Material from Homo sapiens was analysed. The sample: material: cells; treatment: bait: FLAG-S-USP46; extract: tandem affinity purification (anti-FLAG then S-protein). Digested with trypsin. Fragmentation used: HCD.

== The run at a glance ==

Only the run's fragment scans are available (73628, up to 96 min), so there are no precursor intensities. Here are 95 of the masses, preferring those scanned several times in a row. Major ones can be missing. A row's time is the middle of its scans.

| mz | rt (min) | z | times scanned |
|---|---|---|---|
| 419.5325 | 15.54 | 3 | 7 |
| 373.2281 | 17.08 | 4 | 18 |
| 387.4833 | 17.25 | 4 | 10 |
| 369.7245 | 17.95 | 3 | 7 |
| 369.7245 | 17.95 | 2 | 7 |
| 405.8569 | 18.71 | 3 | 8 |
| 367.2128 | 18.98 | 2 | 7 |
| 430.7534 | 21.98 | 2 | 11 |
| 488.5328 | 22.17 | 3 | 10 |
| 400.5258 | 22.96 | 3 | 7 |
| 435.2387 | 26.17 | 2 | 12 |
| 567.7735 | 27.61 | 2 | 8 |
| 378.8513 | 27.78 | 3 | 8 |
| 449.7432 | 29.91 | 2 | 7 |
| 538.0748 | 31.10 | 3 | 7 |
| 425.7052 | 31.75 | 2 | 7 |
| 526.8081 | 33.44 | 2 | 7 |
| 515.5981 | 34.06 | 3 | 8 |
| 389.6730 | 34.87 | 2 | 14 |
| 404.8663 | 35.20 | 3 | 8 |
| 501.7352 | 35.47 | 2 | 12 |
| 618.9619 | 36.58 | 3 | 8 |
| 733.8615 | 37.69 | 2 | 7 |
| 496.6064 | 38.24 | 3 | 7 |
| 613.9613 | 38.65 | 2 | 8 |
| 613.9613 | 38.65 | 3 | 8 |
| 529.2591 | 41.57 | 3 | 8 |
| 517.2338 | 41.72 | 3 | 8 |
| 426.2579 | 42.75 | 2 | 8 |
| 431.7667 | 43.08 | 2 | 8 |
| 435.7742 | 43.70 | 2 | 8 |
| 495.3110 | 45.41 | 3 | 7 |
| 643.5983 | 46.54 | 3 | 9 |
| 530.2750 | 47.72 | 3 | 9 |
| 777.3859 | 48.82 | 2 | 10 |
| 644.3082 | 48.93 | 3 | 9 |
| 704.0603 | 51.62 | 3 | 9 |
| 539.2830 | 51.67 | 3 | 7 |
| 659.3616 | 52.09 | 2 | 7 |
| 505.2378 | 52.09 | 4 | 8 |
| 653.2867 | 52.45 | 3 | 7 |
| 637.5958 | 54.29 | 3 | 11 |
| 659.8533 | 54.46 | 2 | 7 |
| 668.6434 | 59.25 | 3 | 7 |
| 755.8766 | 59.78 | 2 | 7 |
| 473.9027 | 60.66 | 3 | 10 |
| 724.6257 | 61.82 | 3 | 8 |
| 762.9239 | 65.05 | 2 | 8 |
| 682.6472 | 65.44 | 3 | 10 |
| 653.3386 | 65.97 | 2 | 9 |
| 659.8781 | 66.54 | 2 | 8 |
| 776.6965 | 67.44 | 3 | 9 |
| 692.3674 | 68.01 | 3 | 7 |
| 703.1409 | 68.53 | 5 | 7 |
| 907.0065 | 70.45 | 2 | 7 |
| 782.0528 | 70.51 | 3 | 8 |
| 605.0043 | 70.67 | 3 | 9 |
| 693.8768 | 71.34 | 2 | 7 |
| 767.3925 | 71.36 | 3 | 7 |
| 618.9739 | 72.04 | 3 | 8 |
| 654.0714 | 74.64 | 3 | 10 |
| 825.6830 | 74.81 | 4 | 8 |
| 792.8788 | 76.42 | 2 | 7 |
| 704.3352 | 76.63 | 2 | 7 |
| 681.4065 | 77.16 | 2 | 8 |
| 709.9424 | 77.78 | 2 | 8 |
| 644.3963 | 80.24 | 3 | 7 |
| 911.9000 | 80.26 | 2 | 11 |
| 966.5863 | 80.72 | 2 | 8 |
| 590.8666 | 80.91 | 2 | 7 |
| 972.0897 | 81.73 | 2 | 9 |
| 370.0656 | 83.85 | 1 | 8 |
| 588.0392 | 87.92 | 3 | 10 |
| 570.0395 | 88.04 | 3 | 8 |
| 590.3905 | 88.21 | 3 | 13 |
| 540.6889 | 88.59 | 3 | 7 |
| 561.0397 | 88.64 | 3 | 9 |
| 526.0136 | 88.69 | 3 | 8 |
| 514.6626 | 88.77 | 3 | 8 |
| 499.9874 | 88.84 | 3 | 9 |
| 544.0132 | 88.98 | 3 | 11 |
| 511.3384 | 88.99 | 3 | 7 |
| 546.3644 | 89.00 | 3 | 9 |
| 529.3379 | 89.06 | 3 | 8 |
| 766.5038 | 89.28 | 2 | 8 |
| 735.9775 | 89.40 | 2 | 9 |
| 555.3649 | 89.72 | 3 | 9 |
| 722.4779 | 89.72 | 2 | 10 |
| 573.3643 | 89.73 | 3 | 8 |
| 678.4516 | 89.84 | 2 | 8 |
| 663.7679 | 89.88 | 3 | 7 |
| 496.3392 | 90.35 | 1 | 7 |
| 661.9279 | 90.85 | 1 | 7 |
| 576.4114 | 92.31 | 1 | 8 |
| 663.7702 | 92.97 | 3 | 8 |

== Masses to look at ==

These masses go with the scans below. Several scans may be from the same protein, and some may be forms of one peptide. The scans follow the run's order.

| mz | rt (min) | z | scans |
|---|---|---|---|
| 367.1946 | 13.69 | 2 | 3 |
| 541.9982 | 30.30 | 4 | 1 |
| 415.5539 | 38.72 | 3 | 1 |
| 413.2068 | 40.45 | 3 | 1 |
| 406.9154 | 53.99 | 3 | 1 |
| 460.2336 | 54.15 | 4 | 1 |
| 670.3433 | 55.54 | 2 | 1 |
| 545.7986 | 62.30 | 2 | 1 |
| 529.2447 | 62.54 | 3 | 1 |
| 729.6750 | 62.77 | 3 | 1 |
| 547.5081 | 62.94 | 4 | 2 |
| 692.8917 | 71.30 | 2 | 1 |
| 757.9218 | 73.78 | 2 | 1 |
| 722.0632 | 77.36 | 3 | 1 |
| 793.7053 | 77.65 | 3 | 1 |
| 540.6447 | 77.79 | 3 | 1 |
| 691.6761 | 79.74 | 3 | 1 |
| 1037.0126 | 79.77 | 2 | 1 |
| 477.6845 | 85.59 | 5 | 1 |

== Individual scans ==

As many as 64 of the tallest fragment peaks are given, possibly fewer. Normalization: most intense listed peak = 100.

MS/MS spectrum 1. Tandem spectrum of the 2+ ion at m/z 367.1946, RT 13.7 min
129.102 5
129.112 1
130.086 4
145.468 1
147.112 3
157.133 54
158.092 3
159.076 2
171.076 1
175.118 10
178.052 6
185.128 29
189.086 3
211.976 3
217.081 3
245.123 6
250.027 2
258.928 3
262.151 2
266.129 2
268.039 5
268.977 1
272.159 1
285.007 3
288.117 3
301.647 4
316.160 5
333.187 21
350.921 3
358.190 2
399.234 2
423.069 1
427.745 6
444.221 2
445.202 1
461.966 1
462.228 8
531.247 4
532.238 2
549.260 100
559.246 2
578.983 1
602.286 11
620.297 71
Sequence: IASEASR, probability 99%
From: Histone H2B type 3-B (H2BC26, Q8N257) (or a close relative)
Fragment annotation:
129.11 Imm-R
157.13 a2
158.09 y1-NH3
159.08 internal AS
175.12 y1
185.13 b2
189.09 internal SE-CO
217.08 internal SE
245.12 y2-NH3
262.15 y2
266.13 y5-H2O(2+)
272.16 b3
288.12 internal ASE
301.65 y6-H2O(2+)
316.16 y3-NH3
333.19 y3
358.19 prec-H2O(2+)
444.22 y4-H2O
445.20 y4-NH3
462.23 y4
531.25 y5-H2O
532.24 y5-NH3
549.26 y5
602.29 y6-H2O
620.30 y6

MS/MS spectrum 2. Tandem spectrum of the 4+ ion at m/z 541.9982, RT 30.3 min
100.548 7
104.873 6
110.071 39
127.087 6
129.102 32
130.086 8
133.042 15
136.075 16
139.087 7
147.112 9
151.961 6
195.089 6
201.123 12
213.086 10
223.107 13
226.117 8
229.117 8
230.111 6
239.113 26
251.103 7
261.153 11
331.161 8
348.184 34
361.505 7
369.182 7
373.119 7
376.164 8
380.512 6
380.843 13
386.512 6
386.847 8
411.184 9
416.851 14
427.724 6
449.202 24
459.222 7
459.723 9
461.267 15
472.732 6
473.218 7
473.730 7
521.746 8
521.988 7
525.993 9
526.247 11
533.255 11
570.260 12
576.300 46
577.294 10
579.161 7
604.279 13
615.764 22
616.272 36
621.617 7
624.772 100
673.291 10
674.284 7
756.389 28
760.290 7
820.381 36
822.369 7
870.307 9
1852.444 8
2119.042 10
Sequence: HTHIDKPDC[Carbamidomethyl]SGPPM[Oxidation]DISNK, probability 99%
From: Transmembrane 9 superfamily member 2 (TM9SF2, Q99805)
Fragment annotation:
110.07 Imm-H
129.10 y1-H2O
130.09 y1-NH3
133.04 Imm-C(cam)
147.11 y1
201.12 internal IS
213.09 internal PD
229.12 internal ID
239.11 b2
261.15 y2
331.16 y3-NH3
348.18 y3
373.12 internal PDC[Carbamidomethyl]
416.85 b11(3+)
449.20 b12(3+)
459.22 y8(2+)
461.27 y4
472.73 b8(2+)
570.26 internal PPM[Oxidation]DI
576.30 y5
604.28 b5
615.76 b11-H2O(2+)
624.77 b11(2+)
673.29 b12(2+)
756.39 y7-CH4SO
820.38 y7

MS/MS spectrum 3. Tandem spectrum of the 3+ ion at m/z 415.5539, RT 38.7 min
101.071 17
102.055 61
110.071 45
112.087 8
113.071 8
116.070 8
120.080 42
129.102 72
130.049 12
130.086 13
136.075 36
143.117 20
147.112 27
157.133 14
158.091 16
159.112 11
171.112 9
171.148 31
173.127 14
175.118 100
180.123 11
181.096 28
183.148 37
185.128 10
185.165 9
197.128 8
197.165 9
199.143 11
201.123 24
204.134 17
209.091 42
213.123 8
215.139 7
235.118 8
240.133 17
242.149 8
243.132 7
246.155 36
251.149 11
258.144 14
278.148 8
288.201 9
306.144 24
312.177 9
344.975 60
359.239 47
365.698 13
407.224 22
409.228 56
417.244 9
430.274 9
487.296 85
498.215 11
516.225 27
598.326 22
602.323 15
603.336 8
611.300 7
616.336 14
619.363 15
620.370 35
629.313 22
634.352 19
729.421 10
Sequence: VRDNIC[Carbamidomethyl]GALAR, probability 80%
Fragment annotation:
112.09 Imm-R-NH3
120.08 b2-NH3(2+)
158.09 y1-NH3
175.12 y1
180.12 y3(2+)
242.15 internal GAL
246.16 y2
359.24 y3
430.27 y4
487.30 y5
598.33 b5

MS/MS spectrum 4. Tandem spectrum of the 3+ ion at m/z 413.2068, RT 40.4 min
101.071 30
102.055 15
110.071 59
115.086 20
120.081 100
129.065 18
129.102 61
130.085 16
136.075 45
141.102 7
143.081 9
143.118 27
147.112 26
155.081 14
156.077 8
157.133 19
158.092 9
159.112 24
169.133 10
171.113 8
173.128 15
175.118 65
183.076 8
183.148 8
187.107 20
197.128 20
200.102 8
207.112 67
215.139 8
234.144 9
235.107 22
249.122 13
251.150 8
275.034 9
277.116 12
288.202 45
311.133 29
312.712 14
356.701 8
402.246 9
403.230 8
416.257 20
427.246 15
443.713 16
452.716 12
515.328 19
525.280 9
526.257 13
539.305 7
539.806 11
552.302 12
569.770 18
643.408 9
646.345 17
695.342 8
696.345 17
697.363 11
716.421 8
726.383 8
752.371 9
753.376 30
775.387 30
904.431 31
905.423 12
Sequence: VSFEEDDKIR, probability 98%
From: Transmembrane 9 superfamily member 2 (TM9SF2, Q99805)
Fragment annotation:
102.06 Imm-E
120.08 Imm-F
158.09 y1-NH3
159.11 a2
175.12 y1
187.11 b2
288.20 y2
443.71 y7-H2O(2+)
452.72 y7(2+)
526.26 y8(2+)
569.77 y9(2+)
646.35 y5
775.39 y6
904.43 y7

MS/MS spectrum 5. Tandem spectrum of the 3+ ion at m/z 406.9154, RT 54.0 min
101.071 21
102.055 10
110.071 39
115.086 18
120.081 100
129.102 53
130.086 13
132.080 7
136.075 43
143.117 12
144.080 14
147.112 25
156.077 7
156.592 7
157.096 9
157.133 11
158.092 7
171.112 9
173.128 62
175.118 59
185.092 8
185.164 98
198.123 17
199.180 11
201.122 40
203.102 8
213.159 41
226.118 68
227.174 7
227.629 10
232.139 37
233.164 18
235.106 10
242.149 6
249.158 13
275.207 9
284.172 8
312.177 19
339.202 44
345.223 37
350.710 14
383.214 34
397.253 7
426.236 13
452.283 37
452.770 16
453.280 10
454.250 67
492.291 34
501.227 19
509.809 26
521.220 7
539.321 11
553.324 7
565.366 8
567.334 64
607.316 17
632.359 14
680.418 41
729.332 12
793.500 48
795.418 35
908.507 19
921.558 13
Sequence: ISPQLLLAAHR, probability 99%
From: Metal transporter CNNM4 (CNNM4, Q6P4Q7)
Fragment annotation:
101.07 Imm-Q
110.07 Imm-H
156.59 y2(2+)
158.09 y1-NH3
173.13 a2
175.12 y1
201.12 b2
227.63 y4(2+)
284.17 y5(2+)
312.18 y2
339.20 internal PQL
383.21 y3
397.25 y7(2+)
426.24 b4
452.28 internal PQLL
452.77 y8-NH3(2+)
454.25 y4
509.81 y9(2+)
539.32 b5
553.32 y10(2+)
565.37 internal PQLLL
567.33 y5
680.42 y6
793.50 y7
921.56 y8

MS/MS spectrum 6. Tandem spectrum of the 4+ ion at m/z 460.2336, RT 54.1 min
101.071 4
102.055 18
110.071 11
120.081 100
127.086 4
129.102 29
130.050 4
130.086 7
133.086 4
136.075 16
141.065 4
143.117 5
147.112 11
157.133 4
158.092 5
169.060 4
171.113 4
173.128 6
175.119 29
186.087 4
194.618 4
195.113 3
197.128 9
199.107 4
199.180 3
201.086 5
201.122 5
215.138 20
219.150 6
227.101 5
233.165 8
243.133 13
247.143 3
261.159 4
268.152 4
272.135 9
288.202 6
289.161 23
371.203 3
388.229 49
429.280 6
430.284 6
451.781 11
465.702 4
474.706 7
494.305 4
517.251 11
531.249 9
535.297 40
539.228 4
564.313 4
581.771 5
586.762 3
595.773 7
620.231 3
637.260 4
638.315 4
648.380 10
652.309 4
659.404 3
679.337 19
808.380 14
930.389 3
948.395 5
Sequence: KSDEC[Carbamidomethyl]KAEIELFVNR, probability 99%
From: Transmembrane 9 superfamily member 2 (TM9SF2, Q99805)
Fragment annotation:
102.06 Imm-E
120.08 Imm-F
158.09 y1-NH3
175.12 y1
194.62 y3(2+)
199.11 b2-NH3
201.09 internal AE
215.14 internal EI-CO
219.15 internal FV-CO
233.17 internal LF-CO
243.13 internal EI
247.14 internal FV
261.16 internal LF
268.15 y4(2+)
272.14 y2-NH3
289.16 y2
371.20 y3-NH3
388.23 y3
465.70 b8-H2O(2+)
474.71 b8(2+)
517.25 b13(3+)
531.25 b9(2+)
535.30 y4
586.76 b10-H2O(2+)
595.77 b10(2+)
620.23 b5
648.38 y5
652.31 b11(2+)
930.39 b8-H2O

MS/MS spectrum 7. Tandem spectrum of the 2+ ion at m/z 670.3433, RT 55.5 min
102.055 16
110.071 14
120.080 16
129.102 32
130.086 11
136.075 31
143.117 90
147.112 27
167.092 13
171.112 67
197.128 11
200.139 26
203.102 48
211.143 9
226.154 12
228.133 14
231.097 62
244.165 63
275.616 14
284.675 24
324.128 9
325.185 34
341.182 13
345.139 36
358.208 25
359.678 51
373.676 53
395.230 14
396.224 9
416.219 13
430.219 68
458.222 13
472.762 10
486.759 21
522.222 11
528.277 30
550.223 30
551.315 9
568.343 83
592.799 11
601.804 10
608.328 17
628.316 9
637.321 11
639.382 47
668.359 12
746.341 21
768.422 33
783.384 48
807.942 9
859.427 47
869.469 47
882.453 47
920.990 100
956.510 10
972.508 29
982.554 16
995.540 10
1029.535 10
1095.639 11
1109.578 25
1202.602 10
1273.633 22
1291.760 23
Sequence: TENLVDSSVTFK, probability 99%
From: Vesicle-associated membrane protein 7 (VAMP7, P51809)
Fragment annotation:
102.06 Imm-E
120.08 Imm-F
129.10 y1-H2O
130.09 y1-NH3
147.11 y1
203.10 a2
231.10 b2
345.14 b3
395.23 y3
458.22 b4
668.36 y6
783.38 y7
882.45 y8
995.54 y9
1109.58 y10

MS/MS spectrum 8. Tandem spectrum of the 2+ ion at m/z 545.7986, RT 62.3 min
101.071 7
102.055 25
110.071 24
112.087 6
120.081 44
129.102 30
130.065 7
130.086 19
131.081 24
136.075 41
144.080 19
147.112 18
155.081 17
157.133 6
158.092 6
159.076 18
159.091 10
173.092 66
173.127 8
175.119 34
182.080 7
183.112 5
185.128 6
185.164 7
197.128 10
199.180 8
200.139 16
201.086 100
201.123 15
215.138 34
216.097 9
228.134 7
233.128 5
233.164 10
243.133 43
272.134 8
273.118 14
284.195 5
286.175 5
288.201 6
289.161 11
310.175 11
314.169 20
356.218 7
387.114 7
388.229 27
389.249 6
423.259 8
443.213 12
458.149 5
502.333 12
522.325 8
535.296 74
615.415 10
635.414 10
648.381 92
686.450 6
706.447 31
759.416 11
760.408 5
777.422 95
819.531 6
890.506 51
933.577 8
Compared with scan 6, this peptide measures about 747.32 Da lighter. The peaks in common include that scan's y1, y2, y3, y4 and y5.
Sequence: AEIELFVNR, probability 99%
From: Transmembrane 9 superfamily member 2 (TM9SF2, Q99805)
Fragment annotation:
102.06 Imm-E
112.09 Imm-R-NH3
120.08 Imm-F
158.09 y1-NH3
173.09 a2
175.12 y1
201.09 b2
215.14 internal EI-CO
243.13 internal EI
272.13 y2-NH3
286.18 a3
289.16 y2
314.17 b3
356.22 internal IEL
388.23 y3
443.21 b4
535.30 y4
648.38 y5
759.42 y6-H2O
777.42 y6
890.51 y7

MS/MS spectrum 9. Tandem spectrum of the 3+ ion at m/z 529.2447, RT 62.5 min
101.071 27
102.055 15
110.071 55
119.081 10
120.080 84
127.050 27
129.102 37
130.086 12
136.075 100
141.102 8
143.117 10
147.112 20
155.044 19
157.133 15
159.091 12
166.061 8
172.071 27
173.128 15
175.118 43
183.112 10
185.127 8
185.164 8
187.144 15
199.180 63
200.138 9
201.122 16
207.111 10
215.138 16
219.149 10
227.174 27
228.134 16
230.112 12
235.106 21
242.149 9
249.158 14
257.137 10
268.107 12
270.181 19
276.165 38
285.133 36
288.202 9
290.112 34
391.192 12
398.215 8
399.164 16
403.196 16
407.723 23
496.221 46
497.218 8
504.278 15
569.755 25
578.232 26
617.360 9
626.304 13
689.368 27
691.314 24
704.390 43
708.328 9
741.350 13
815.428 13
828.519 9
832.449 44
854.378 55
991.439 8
Sequence: GNYLFHYIC[Carbamidomethyl]QDR, probability 99%
From: Vesicle-associated membrane protein 7 (VAMP7, P51809)
Fragment annotation:
101.07 Imm-Q
110.07 Imm-H
120.08 Imm-F
136.08 Imm-Y
155.04 b2-NH3
172.07 b2
175.12 y1
398.22 internal LFH
496.22 y7(2+)
569.76 y8(2+)
578.23 y4
691.31 y5
854.38 y6
991.44 y7

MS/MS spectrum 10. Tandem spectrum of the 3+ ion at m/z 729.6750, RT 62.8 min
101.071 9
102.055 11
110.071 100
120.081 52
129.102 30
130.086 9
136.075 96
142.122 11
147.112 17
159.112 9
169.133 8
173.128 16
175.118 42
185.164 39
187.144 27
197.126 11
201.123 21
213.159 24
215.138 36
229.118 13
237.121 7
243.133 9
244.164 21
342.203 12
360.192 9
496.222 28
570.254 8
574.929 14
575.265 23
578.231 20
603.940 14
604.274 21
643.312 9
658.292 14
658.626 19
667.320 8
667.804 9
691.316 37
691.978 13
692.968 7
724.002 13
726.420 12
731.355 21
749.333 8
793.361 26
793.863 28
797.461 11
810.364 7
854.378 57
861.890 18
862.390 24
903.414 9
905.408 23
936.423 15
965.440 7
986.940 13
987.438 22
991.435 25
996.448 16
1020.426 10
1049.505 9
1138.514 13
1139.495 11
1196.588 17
Against scan 9, this peptide measures about 601.29 Da heavier. Recurring here: that scan's y1, y4, y5, y6, y7 and y7(2+).
Sequence: LTYSHGNYLFHYIC[Carbamidomethyl]QDR, probability 99%
From: Vesicle-associated membrane protein 7 (VAMP7, P51809)
Fragment annotation:
101.07 Imm-Q
110.07 Imm-H
120.08 Imm-F
136.08 Imm-Y
175.12 y1
187.14 a2
197.13 b2-H2O
215.14 b2
360.19 b3-H2O
496.22 y7(2+)
578.23 y4
603.94 y14(3+)
604.27 y14(3+) iso1
658.29 y15(3+)
658.63 y15(3+) iso1
667.32 b11(2+)
691.32 y5
691.98 y16(3+)
724.00 prec-NH3(3+)
793.36 y12(2+)
793.86 y12(2+) iso1
854.38 y6
861.89 y13(2+)
862.39 y13(2+) iso1
905.41 y14(2+)
936.42 b8
986.94 y15(2+)
987.44 y15(2+) iso1
991.44 y7
1049.51 b9
1138.51 y8

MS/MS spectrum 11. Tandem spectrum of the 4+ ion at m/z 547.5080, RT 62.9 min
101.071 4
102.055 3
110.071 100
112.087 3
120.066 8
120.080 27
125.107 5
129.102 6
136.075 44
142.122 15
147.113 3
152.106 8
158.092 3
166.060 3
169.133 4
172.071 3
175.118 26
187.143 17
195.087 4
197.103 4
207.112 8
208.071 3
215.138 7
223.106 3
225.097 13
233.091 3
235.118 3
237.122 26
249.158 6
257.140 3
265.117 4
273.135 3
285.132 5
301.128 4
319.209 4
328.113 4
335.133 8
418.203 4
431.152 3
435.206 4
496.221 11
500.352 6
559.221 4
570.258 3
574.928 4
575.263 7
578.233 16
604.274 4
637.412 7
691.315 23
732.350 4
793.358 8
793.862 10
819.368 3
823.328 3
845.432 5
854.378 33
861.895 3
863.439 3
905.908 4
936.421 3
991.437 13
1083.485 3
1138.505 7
Same neutral mass as scan 10, in a different charge state and at about the same time. Shared peaks include scan 10's y4, y5, y6, y7, y7(2+), y8, y12(2+) and y13(2+).
Sequence: LTYSHGNYLFHYIC[Carbamidomethyl]QDR, probability 99%
From: Vesicle-associated membrane protein 7 (VAMP7, P51809)
Fragment annotation:
101.07 Imm-Q
110.07 Imm-H
112.09 Imm-R-NH3
120.08 Imm-F
136.08 Imm-Y
158.09 y1-NH3
172.07 internal GN
175.12 y1
187.14 a2
195.09 internal HG
197.10 internal SH-CO
215.14 b2
225.10 internal SH
237.12 internal TY-CO
257.14 internal FH-CO
265.12 internal TY
273.14 internal HY-CO
285.13 internal FH
301.13 internal HY
335.13 internal GNY
418.20 y3
496.22 y7(2+)
574.93 y13(3+)
575.26 y13(3+) iso1
578.23 y4
691.32 y5
793.36 y12(2+)
793.86 y12(2+) iso1
854.38 y6
861.90 y13(2+)
936.42 b8
991.44 y7
1138.51 y8

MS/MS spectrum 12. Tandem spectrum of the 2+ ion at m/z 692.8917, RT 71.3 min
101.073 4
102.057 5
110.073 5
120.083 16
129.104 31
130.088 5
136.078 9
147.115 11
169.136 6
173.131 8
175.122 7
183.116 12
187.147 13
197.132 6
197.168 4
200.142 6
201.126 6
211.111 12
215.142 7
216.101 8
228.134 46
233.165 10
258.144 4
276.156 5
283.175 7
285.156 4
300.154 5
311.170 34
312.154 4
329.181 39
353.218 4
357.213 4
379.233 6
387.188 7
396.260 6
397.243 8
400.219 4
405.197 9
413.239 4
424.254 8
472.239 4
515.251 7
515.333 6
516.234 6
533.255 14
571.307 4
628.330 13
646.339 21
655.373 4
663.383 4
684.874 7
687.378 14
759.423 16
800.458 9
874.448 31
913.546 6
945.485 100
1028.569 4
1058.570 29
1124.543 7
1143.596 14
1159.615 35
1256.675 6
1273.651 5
Sequence: KIDDLIGDLVQR, probability 90%
From: Bis(5'-adenosyl)-triphosphatase ENPP4 (ENPP4, Q9Y6X5)
Fragment annotation:
175.12 y1
357.21 b3
472.24 b4
515.33 y4
687.38 y6
800.46 y7
913.55 y8
1028.57 y9
1143.60 y10
1256.68 y11

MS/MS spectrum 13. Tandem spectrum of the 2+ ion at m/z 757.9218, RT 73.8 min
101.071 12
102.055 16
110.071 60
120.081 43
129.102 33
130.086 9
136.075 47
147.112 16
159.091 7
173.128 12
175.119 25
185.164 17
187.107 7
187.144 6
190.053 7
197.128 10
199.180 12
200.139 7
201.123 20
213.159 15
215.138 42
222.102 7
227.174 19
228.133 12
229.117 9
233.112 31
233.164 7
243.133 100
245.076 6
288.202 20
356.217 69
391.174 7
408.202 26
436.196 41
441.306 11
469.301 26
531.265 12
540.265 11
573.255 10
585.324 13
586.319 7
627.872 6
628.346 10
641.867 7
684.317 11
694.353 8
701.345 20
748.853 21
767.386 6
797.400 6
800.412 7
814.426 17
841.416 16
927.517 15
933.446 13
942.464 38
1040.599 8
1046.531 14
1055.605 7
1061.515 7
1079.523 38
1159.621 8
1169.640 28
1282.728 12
Sequence: LELLIDKTENLVD, probability 99%
From: Vesicle-associated membrane protein 7 (VAMP7, P51809)
Fragment annotation:
102.06 Imm-E
215.14 a2
233.11 y2
243.13 b2
356.22 b3
441.31 a4
469.30 b4
585.32 b10(2+)
628.35 y11-NH3(2+)
641.87 b11(2+)
800.41 y7-H2O
933.45 y8
1046.53 y9
1055.61 b9
1159.62 y10
1169.64 b10
1282.73 b11

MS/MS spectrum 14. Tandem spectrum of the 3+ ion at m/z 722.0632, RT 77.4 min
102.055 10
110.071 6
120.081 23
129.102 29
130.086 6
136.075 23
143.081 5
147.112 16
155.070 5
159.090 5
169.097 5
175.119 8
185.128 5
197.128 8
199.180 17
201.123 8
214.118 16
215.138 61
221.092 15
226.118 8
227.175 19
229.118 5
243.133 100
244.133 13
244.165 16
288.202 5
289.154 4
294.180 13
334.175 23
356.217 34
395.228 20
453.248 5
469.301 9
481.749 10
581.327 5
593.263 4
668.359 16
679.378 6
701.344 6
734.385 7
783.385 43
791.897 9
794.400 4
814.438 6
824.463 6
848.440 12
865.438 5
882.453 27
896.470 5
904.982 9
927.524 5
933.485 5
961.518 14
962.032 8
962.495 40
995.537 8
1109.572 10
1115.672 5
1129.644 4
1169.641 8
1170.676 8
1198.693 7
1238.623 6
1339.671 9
Compared with scan 13, this peptide measures about 649.34 Da heavier. Recurring here: that scan's b2, b3, b4 and b10. Shifted by that mass: scan 13's y2 to 882.45 (y8 here).
Sequence: LELLIDKTENLVDSSVTFK, probability 99%
From: Vesicle-associated membrane protein 7 (VAMP7, P51809)
Fragment annotation:
102.06 Imm-E
120.08 Imm-F
129.10 y1-H2O
130.09 y1-NH3
147.11 y1
199.18 internal LL-CO
201.12 internal VT
215.14 a2
227.18 internal LL
229.12 internal ID
243.13 b2
294.18 y2
356.22 b3
395.23 y3
469.30 b4
581.33 y5
668.36 y6
734.39 y13(2+)
783.39 y7
791.90 y14(2+)
848.44 y15(2+)
882.45 y8
896.47 y16-NH3(2+)
904.98 y16(2+)
961.52 y17(2+)
995.54 y9
1109.57 y10
1169.64 b10
1238.62 y11
1339.67 y12

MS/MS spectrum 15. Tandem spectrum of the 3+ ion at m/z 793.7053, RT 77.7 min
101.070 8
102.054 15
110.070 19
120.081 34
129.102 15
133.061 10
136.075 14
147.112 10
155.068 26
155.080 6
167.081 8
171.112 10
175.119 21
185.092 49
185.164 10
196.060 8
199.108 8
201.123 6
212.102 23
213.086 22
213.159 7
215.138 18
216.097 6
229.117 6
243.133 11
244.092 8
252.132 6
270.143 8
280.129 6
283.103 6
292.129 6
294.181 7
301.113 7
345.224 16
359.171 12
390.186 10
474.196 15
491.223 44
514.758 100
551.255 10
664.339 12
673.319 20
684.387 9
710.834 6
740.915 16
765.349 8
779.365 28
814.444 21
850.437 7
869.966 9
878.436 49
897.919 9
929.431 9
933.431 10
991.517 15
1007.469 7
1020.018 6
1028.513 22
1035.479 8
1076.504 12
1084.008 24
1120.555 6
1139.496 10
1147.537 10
Sequence: NPPGFAFVEFEDPRDAEDAVR isolated at M+1, probability 75%; N[Deamidated]PPGFAFVEFEDPRDAEDAVR, probability 15%
From: Serine/arginine-rich splicing factor 7 (SRSF7, Q16629)
Fragment annotation for the first candidate:
102.05 Imm-E
120.08 Imm-F
175.12 y1
212.10 b2
252.13 internal PPG
292.13 b3-NH3
345.22 y3
514.76 y9(2+)
897.92 y15(2+)
933.43 y16(2+)
1028.51 y9
1035.48 y18(2+)
1084.01 y19(2+)

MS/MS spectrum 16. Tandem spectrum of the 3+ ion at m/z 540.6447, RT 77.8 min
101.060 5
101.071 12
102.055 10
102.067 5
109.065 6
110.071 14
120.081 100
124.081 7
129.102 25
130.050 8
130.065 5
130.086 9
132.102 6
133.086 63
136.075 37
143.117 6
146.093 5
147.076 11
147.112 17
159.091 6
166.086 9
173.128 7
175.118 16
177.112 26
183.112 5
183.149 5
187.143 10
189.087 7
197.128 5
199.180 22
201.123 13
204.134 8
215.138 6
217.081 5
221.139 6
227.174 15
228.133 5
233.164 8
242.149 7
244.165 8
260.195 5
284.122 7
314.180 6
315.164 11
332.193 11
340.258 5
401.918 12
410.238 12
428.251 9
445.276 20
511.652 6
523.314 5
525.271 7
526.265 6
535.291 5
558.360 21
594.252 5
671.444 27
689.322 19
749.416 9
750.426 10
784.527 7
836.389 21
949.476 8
Sequence: NKPADYFILILQGK, probability 99%
From: Metal transporter CNNM4 (CNNM4, Q6P4Q7)
Fragment annotation:
101.07 Imm-Q
120.08 Imm-F
129.10 y1-H2O
130.09 y1-NH3
136.08 Imm-Y
147.11 y1
199.18 internal IL-CO
204.13 y2
227.17 internal IL
242.15 internal LQ
284.12 internal PAD
314.18 y3-H2O
315.16 y3-NH3
332.19 y3
340.26 internal ILI
428.25 y4-NH3
445.28 y4
526.27 b5
558.36 y5
594.25 internal PADYF
671.44 y6
689.32 b6
784.53 y7
836.39 b7
949.48 b8

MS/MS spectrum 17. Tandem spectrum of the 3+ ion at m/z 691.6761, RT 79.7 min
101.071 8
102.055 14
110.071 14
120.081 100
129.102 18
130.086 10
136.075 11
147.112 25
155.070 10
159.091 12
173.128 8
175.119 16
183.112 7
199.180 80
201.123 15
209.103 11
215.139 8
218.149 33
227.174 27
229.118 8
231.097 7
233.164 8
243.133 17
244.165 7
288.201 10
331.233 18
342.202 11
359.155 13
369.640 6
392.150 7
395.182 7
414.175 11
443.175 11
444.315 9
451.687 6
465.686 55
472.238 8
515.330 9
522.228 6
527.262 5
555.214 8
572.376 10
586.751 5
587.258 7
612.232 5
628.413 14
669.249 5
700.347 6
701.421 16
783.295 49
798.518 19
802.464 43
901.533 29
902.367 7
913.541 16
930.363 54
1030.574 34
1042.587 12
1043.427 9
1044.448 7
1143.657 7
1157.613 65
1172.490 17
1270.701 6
Sequence: HAWC[Carbamidomethyl]GGNFLEVTEQILAK, probability 99%
From: Vesicle-associated membrane protein 7 (VAMP7, P51809)
Fragment annotation:
101.07 Imm-Q
102.06 Imm-E
110.07 Imm-H
120.08 Imm-F
129.10 y1-H2O
130.09 y1-NH3
147.11 y1
159.09 Imm-W
199.18 internal IL-CO
201.12 y2-NH3
209.10 b2
215.14 internal LE-CO
218.15 y2
227.17 internal IL
229.12 internal EV
231.10 internal TE
243.13 internal LE
331.23 y3
342.20 internal LEV
359.16 internal TEQ
392.15 b7(2+)
395.18 b3
444.32 y4
465.69 b8(2+)
472.24 internal TEQI
522.23 b9(2+)
555.21 b4
572.38 y5
586.75 b10(2+)
587.26 b10(2+) iso1
612.23 b5
669.25 b6
701.42 y6
783.30 b7
802.46 y7
901.53 y8
902.37 a8
930.36 b8
1030.57 y9
1143.66 y10
1172.49 b10

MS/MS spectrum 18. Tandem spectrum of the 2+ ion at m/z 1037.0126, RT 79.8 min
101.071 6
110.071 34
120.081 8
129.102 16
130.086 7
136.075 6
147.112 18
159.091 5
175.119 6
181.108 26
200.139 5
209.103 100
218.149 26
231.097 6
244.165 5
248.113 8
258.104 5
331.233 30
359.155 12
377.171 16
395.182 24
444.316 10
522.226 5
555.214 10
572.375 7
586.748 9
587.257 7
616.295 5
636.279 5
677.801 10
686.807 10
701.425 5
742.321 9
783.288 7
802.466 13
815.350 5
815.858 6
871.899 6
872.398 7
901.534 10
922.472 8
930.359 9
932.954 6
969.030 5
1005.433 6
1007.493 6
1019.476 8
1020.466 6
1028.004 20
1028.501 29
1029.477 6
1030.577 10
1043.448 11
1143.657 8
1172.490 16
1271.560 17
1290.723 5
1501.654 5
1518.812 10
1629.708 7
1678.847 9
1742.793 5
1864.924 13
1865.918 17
Same neutral mass as scan 17, at another charge and at about the same time. Shared peaks include that scan's y3, y4, y5, y6, y7, y8, y9 and y10.
Sequence: HAWC[Carbamidomethyl]GGNFLEVTEQILAK, probability 99%
From: Vesicle-associated membrane protein 7 (VAMP7, P51809)
Fragment annotation:
101.07 Imm-Q
110.07 Imm-H
120.08 Imm-F
129.10 y1-H2O
130.09 y1-NH3
147.11 y1
159.09 Imm-W
181.11 a2
200.14 y2-H2O
209.10 b2
218.15 y2
231.10 internal TE
331.23 y3
359.16 internal TEQ
377.17 b3-H2O
395.18 b3
444.32 y4
522.23 b9(2+)
555.21 b4
572.38 y5
586.75 b10(2+)
636.28 b11(2+)
677.80 b12-H2O(2+)
686.81 b12(2+)
701.43 y6
742.32 b13-H2O(2+)
783.29 b7
802.47 y7
815.35 b14(2+)
815.86 b14(2+) iso1
871.90 b15(2+)
872.40 b15(2+) iso1
901.53 y8
930.36 b8
932.95 y16(2+)
1028.00 prec-H2O(2+)
1028.50 prec-NH3(2+)
1030.58 y9
1043.45 b9
1143.66 y10
1172.49 b10
1271.56 b11
1290.72 y11
1501.65 b13
1518.81 y14
1629.71 b14
1678.85 y15
1742.79 b15
1864.92 y16
1865.92 y16 iso1

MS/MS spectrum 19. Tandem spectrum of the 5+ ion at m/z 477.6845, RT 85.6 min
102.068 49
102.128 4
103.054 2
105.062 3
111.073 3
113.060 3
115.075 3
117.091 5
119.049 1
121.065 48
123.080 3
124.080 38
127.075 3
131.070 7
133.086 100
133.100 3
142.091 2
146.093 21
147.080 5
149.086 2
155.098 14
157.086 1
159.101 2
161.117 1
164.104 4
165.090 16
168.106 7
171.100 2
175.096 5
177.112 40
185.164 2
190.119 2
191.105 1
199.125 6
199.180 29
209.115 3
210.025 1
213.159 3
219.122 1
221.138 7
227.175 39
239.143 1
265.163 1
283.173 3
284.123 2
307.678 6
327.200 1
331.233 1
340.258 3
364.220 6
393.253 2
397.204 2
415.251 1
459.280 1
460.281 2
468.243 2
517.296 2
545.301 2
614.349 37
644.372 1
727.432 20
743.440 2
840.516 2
Sequence: STITSREVQTAVRLLLPGELAK isolated at M+2, probability 75%; STISSREIQTAVRLLLPGELAK isolated at M+2, probability 10%
From: Histone H2B type 3-B (H2BC26, Q8N257), if the peptide is right
Fragment annotation for the first candidate:
307.68 y6(2+)
331.23 y3
364.22 y7(2+)
517.30 y5
614.35 y6
727.43 y7
840.52 y8

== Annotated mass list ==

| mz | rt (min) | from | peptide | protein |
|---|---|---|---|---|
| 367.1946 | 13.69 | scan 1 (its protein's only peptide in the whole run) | IASEASR | H2BC26 (or a close relative) (rests on one peptide) |
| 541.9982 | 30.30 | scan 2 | HTHIDKPDC[Carbamidomethyl]SGPPM[Oxidation]DISNK | TM9SF2 |
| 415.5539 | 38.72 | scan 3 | VRDNIC[Carbamidomethyl]GALAR (uncertain) | - |
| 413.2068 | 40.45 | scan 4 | VSFEEDDKIR | TM9SF2 |
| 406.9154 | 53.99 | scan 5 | ISPQLLLAAHR | CNNM4 |
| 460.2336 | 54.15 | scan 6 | KSDEC[Carbamidomethyl]KAEIELFVNR | TM9SF2 |
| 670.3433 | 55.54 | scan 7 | TENLVDSSVTFK | VAMP7 |
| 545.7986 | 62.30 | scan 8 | AEIELFVNR | TM9SF2 |
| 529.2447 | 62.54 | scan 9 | GNYLFHYIC[Carbamidomethyl]QDR | VAMP7 |
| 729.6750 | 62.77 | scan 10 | LTYSHGNYLFHYIC[Carbamidomethyl]QDR | VAMP7 |
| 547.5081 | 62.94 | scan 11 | LTYSHGNYLFHYIC[Carbamidomethyl]QDR | VAMP7 |
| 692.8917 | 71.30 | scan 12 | KIDDLIGDLVQR | ENPP4 |
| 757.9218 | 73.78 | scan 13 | LELLIDKTENLVD | VAMP7 |
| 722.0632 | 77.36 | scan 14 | LELLIDKTENLVDSSVTFK | VAMP7 |
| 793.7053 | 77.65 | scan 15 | NPPGFAFVEFEDPRDAEDAVR isolated at M+1 (uncertain) | SRSF7 |
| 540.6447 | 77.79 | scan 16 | NKPADYFILILQGK | CNNM4 |
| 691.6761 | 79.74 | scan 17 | HAWC[Carbamidomethyl]GGNFLEVTEQILAK | VAMP7 |
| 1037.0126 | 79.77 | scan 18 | HAWC[Carbamidomethyl]GGNFLEVTEQILAK | VAMP7 |
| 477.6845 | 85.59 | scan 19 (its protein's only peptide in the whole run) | STITSREVQTAVRLLLPGELAK isolated at M+2 (uncertain) | H2BC26, if the peptide is right (rests on one peptide) |

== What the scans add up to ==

- Scans 2, 4, 6 and 8: 4 peptides of Transmembrane 9 superfamily member 2 (TM9SF2, Q99805). These scans cover residues 52-66, 242-260 and 273-282 of its 663 residues.
- Scans 5 and 16: 2 peptides of Metal transporter CNNM4 (CNNM4, Q6P4Q7). These scans cover residues 546-556 and 606-619 of its 775 residues.
- Scans 7, 9, 10, 11, 13, 14, 17 and 18: 6 peptides of Vesicle-associated membrane protein 7 (VAMP7, P51809). These scans cover residues 18-35, 43-59 and 154-172 of its 220 residues.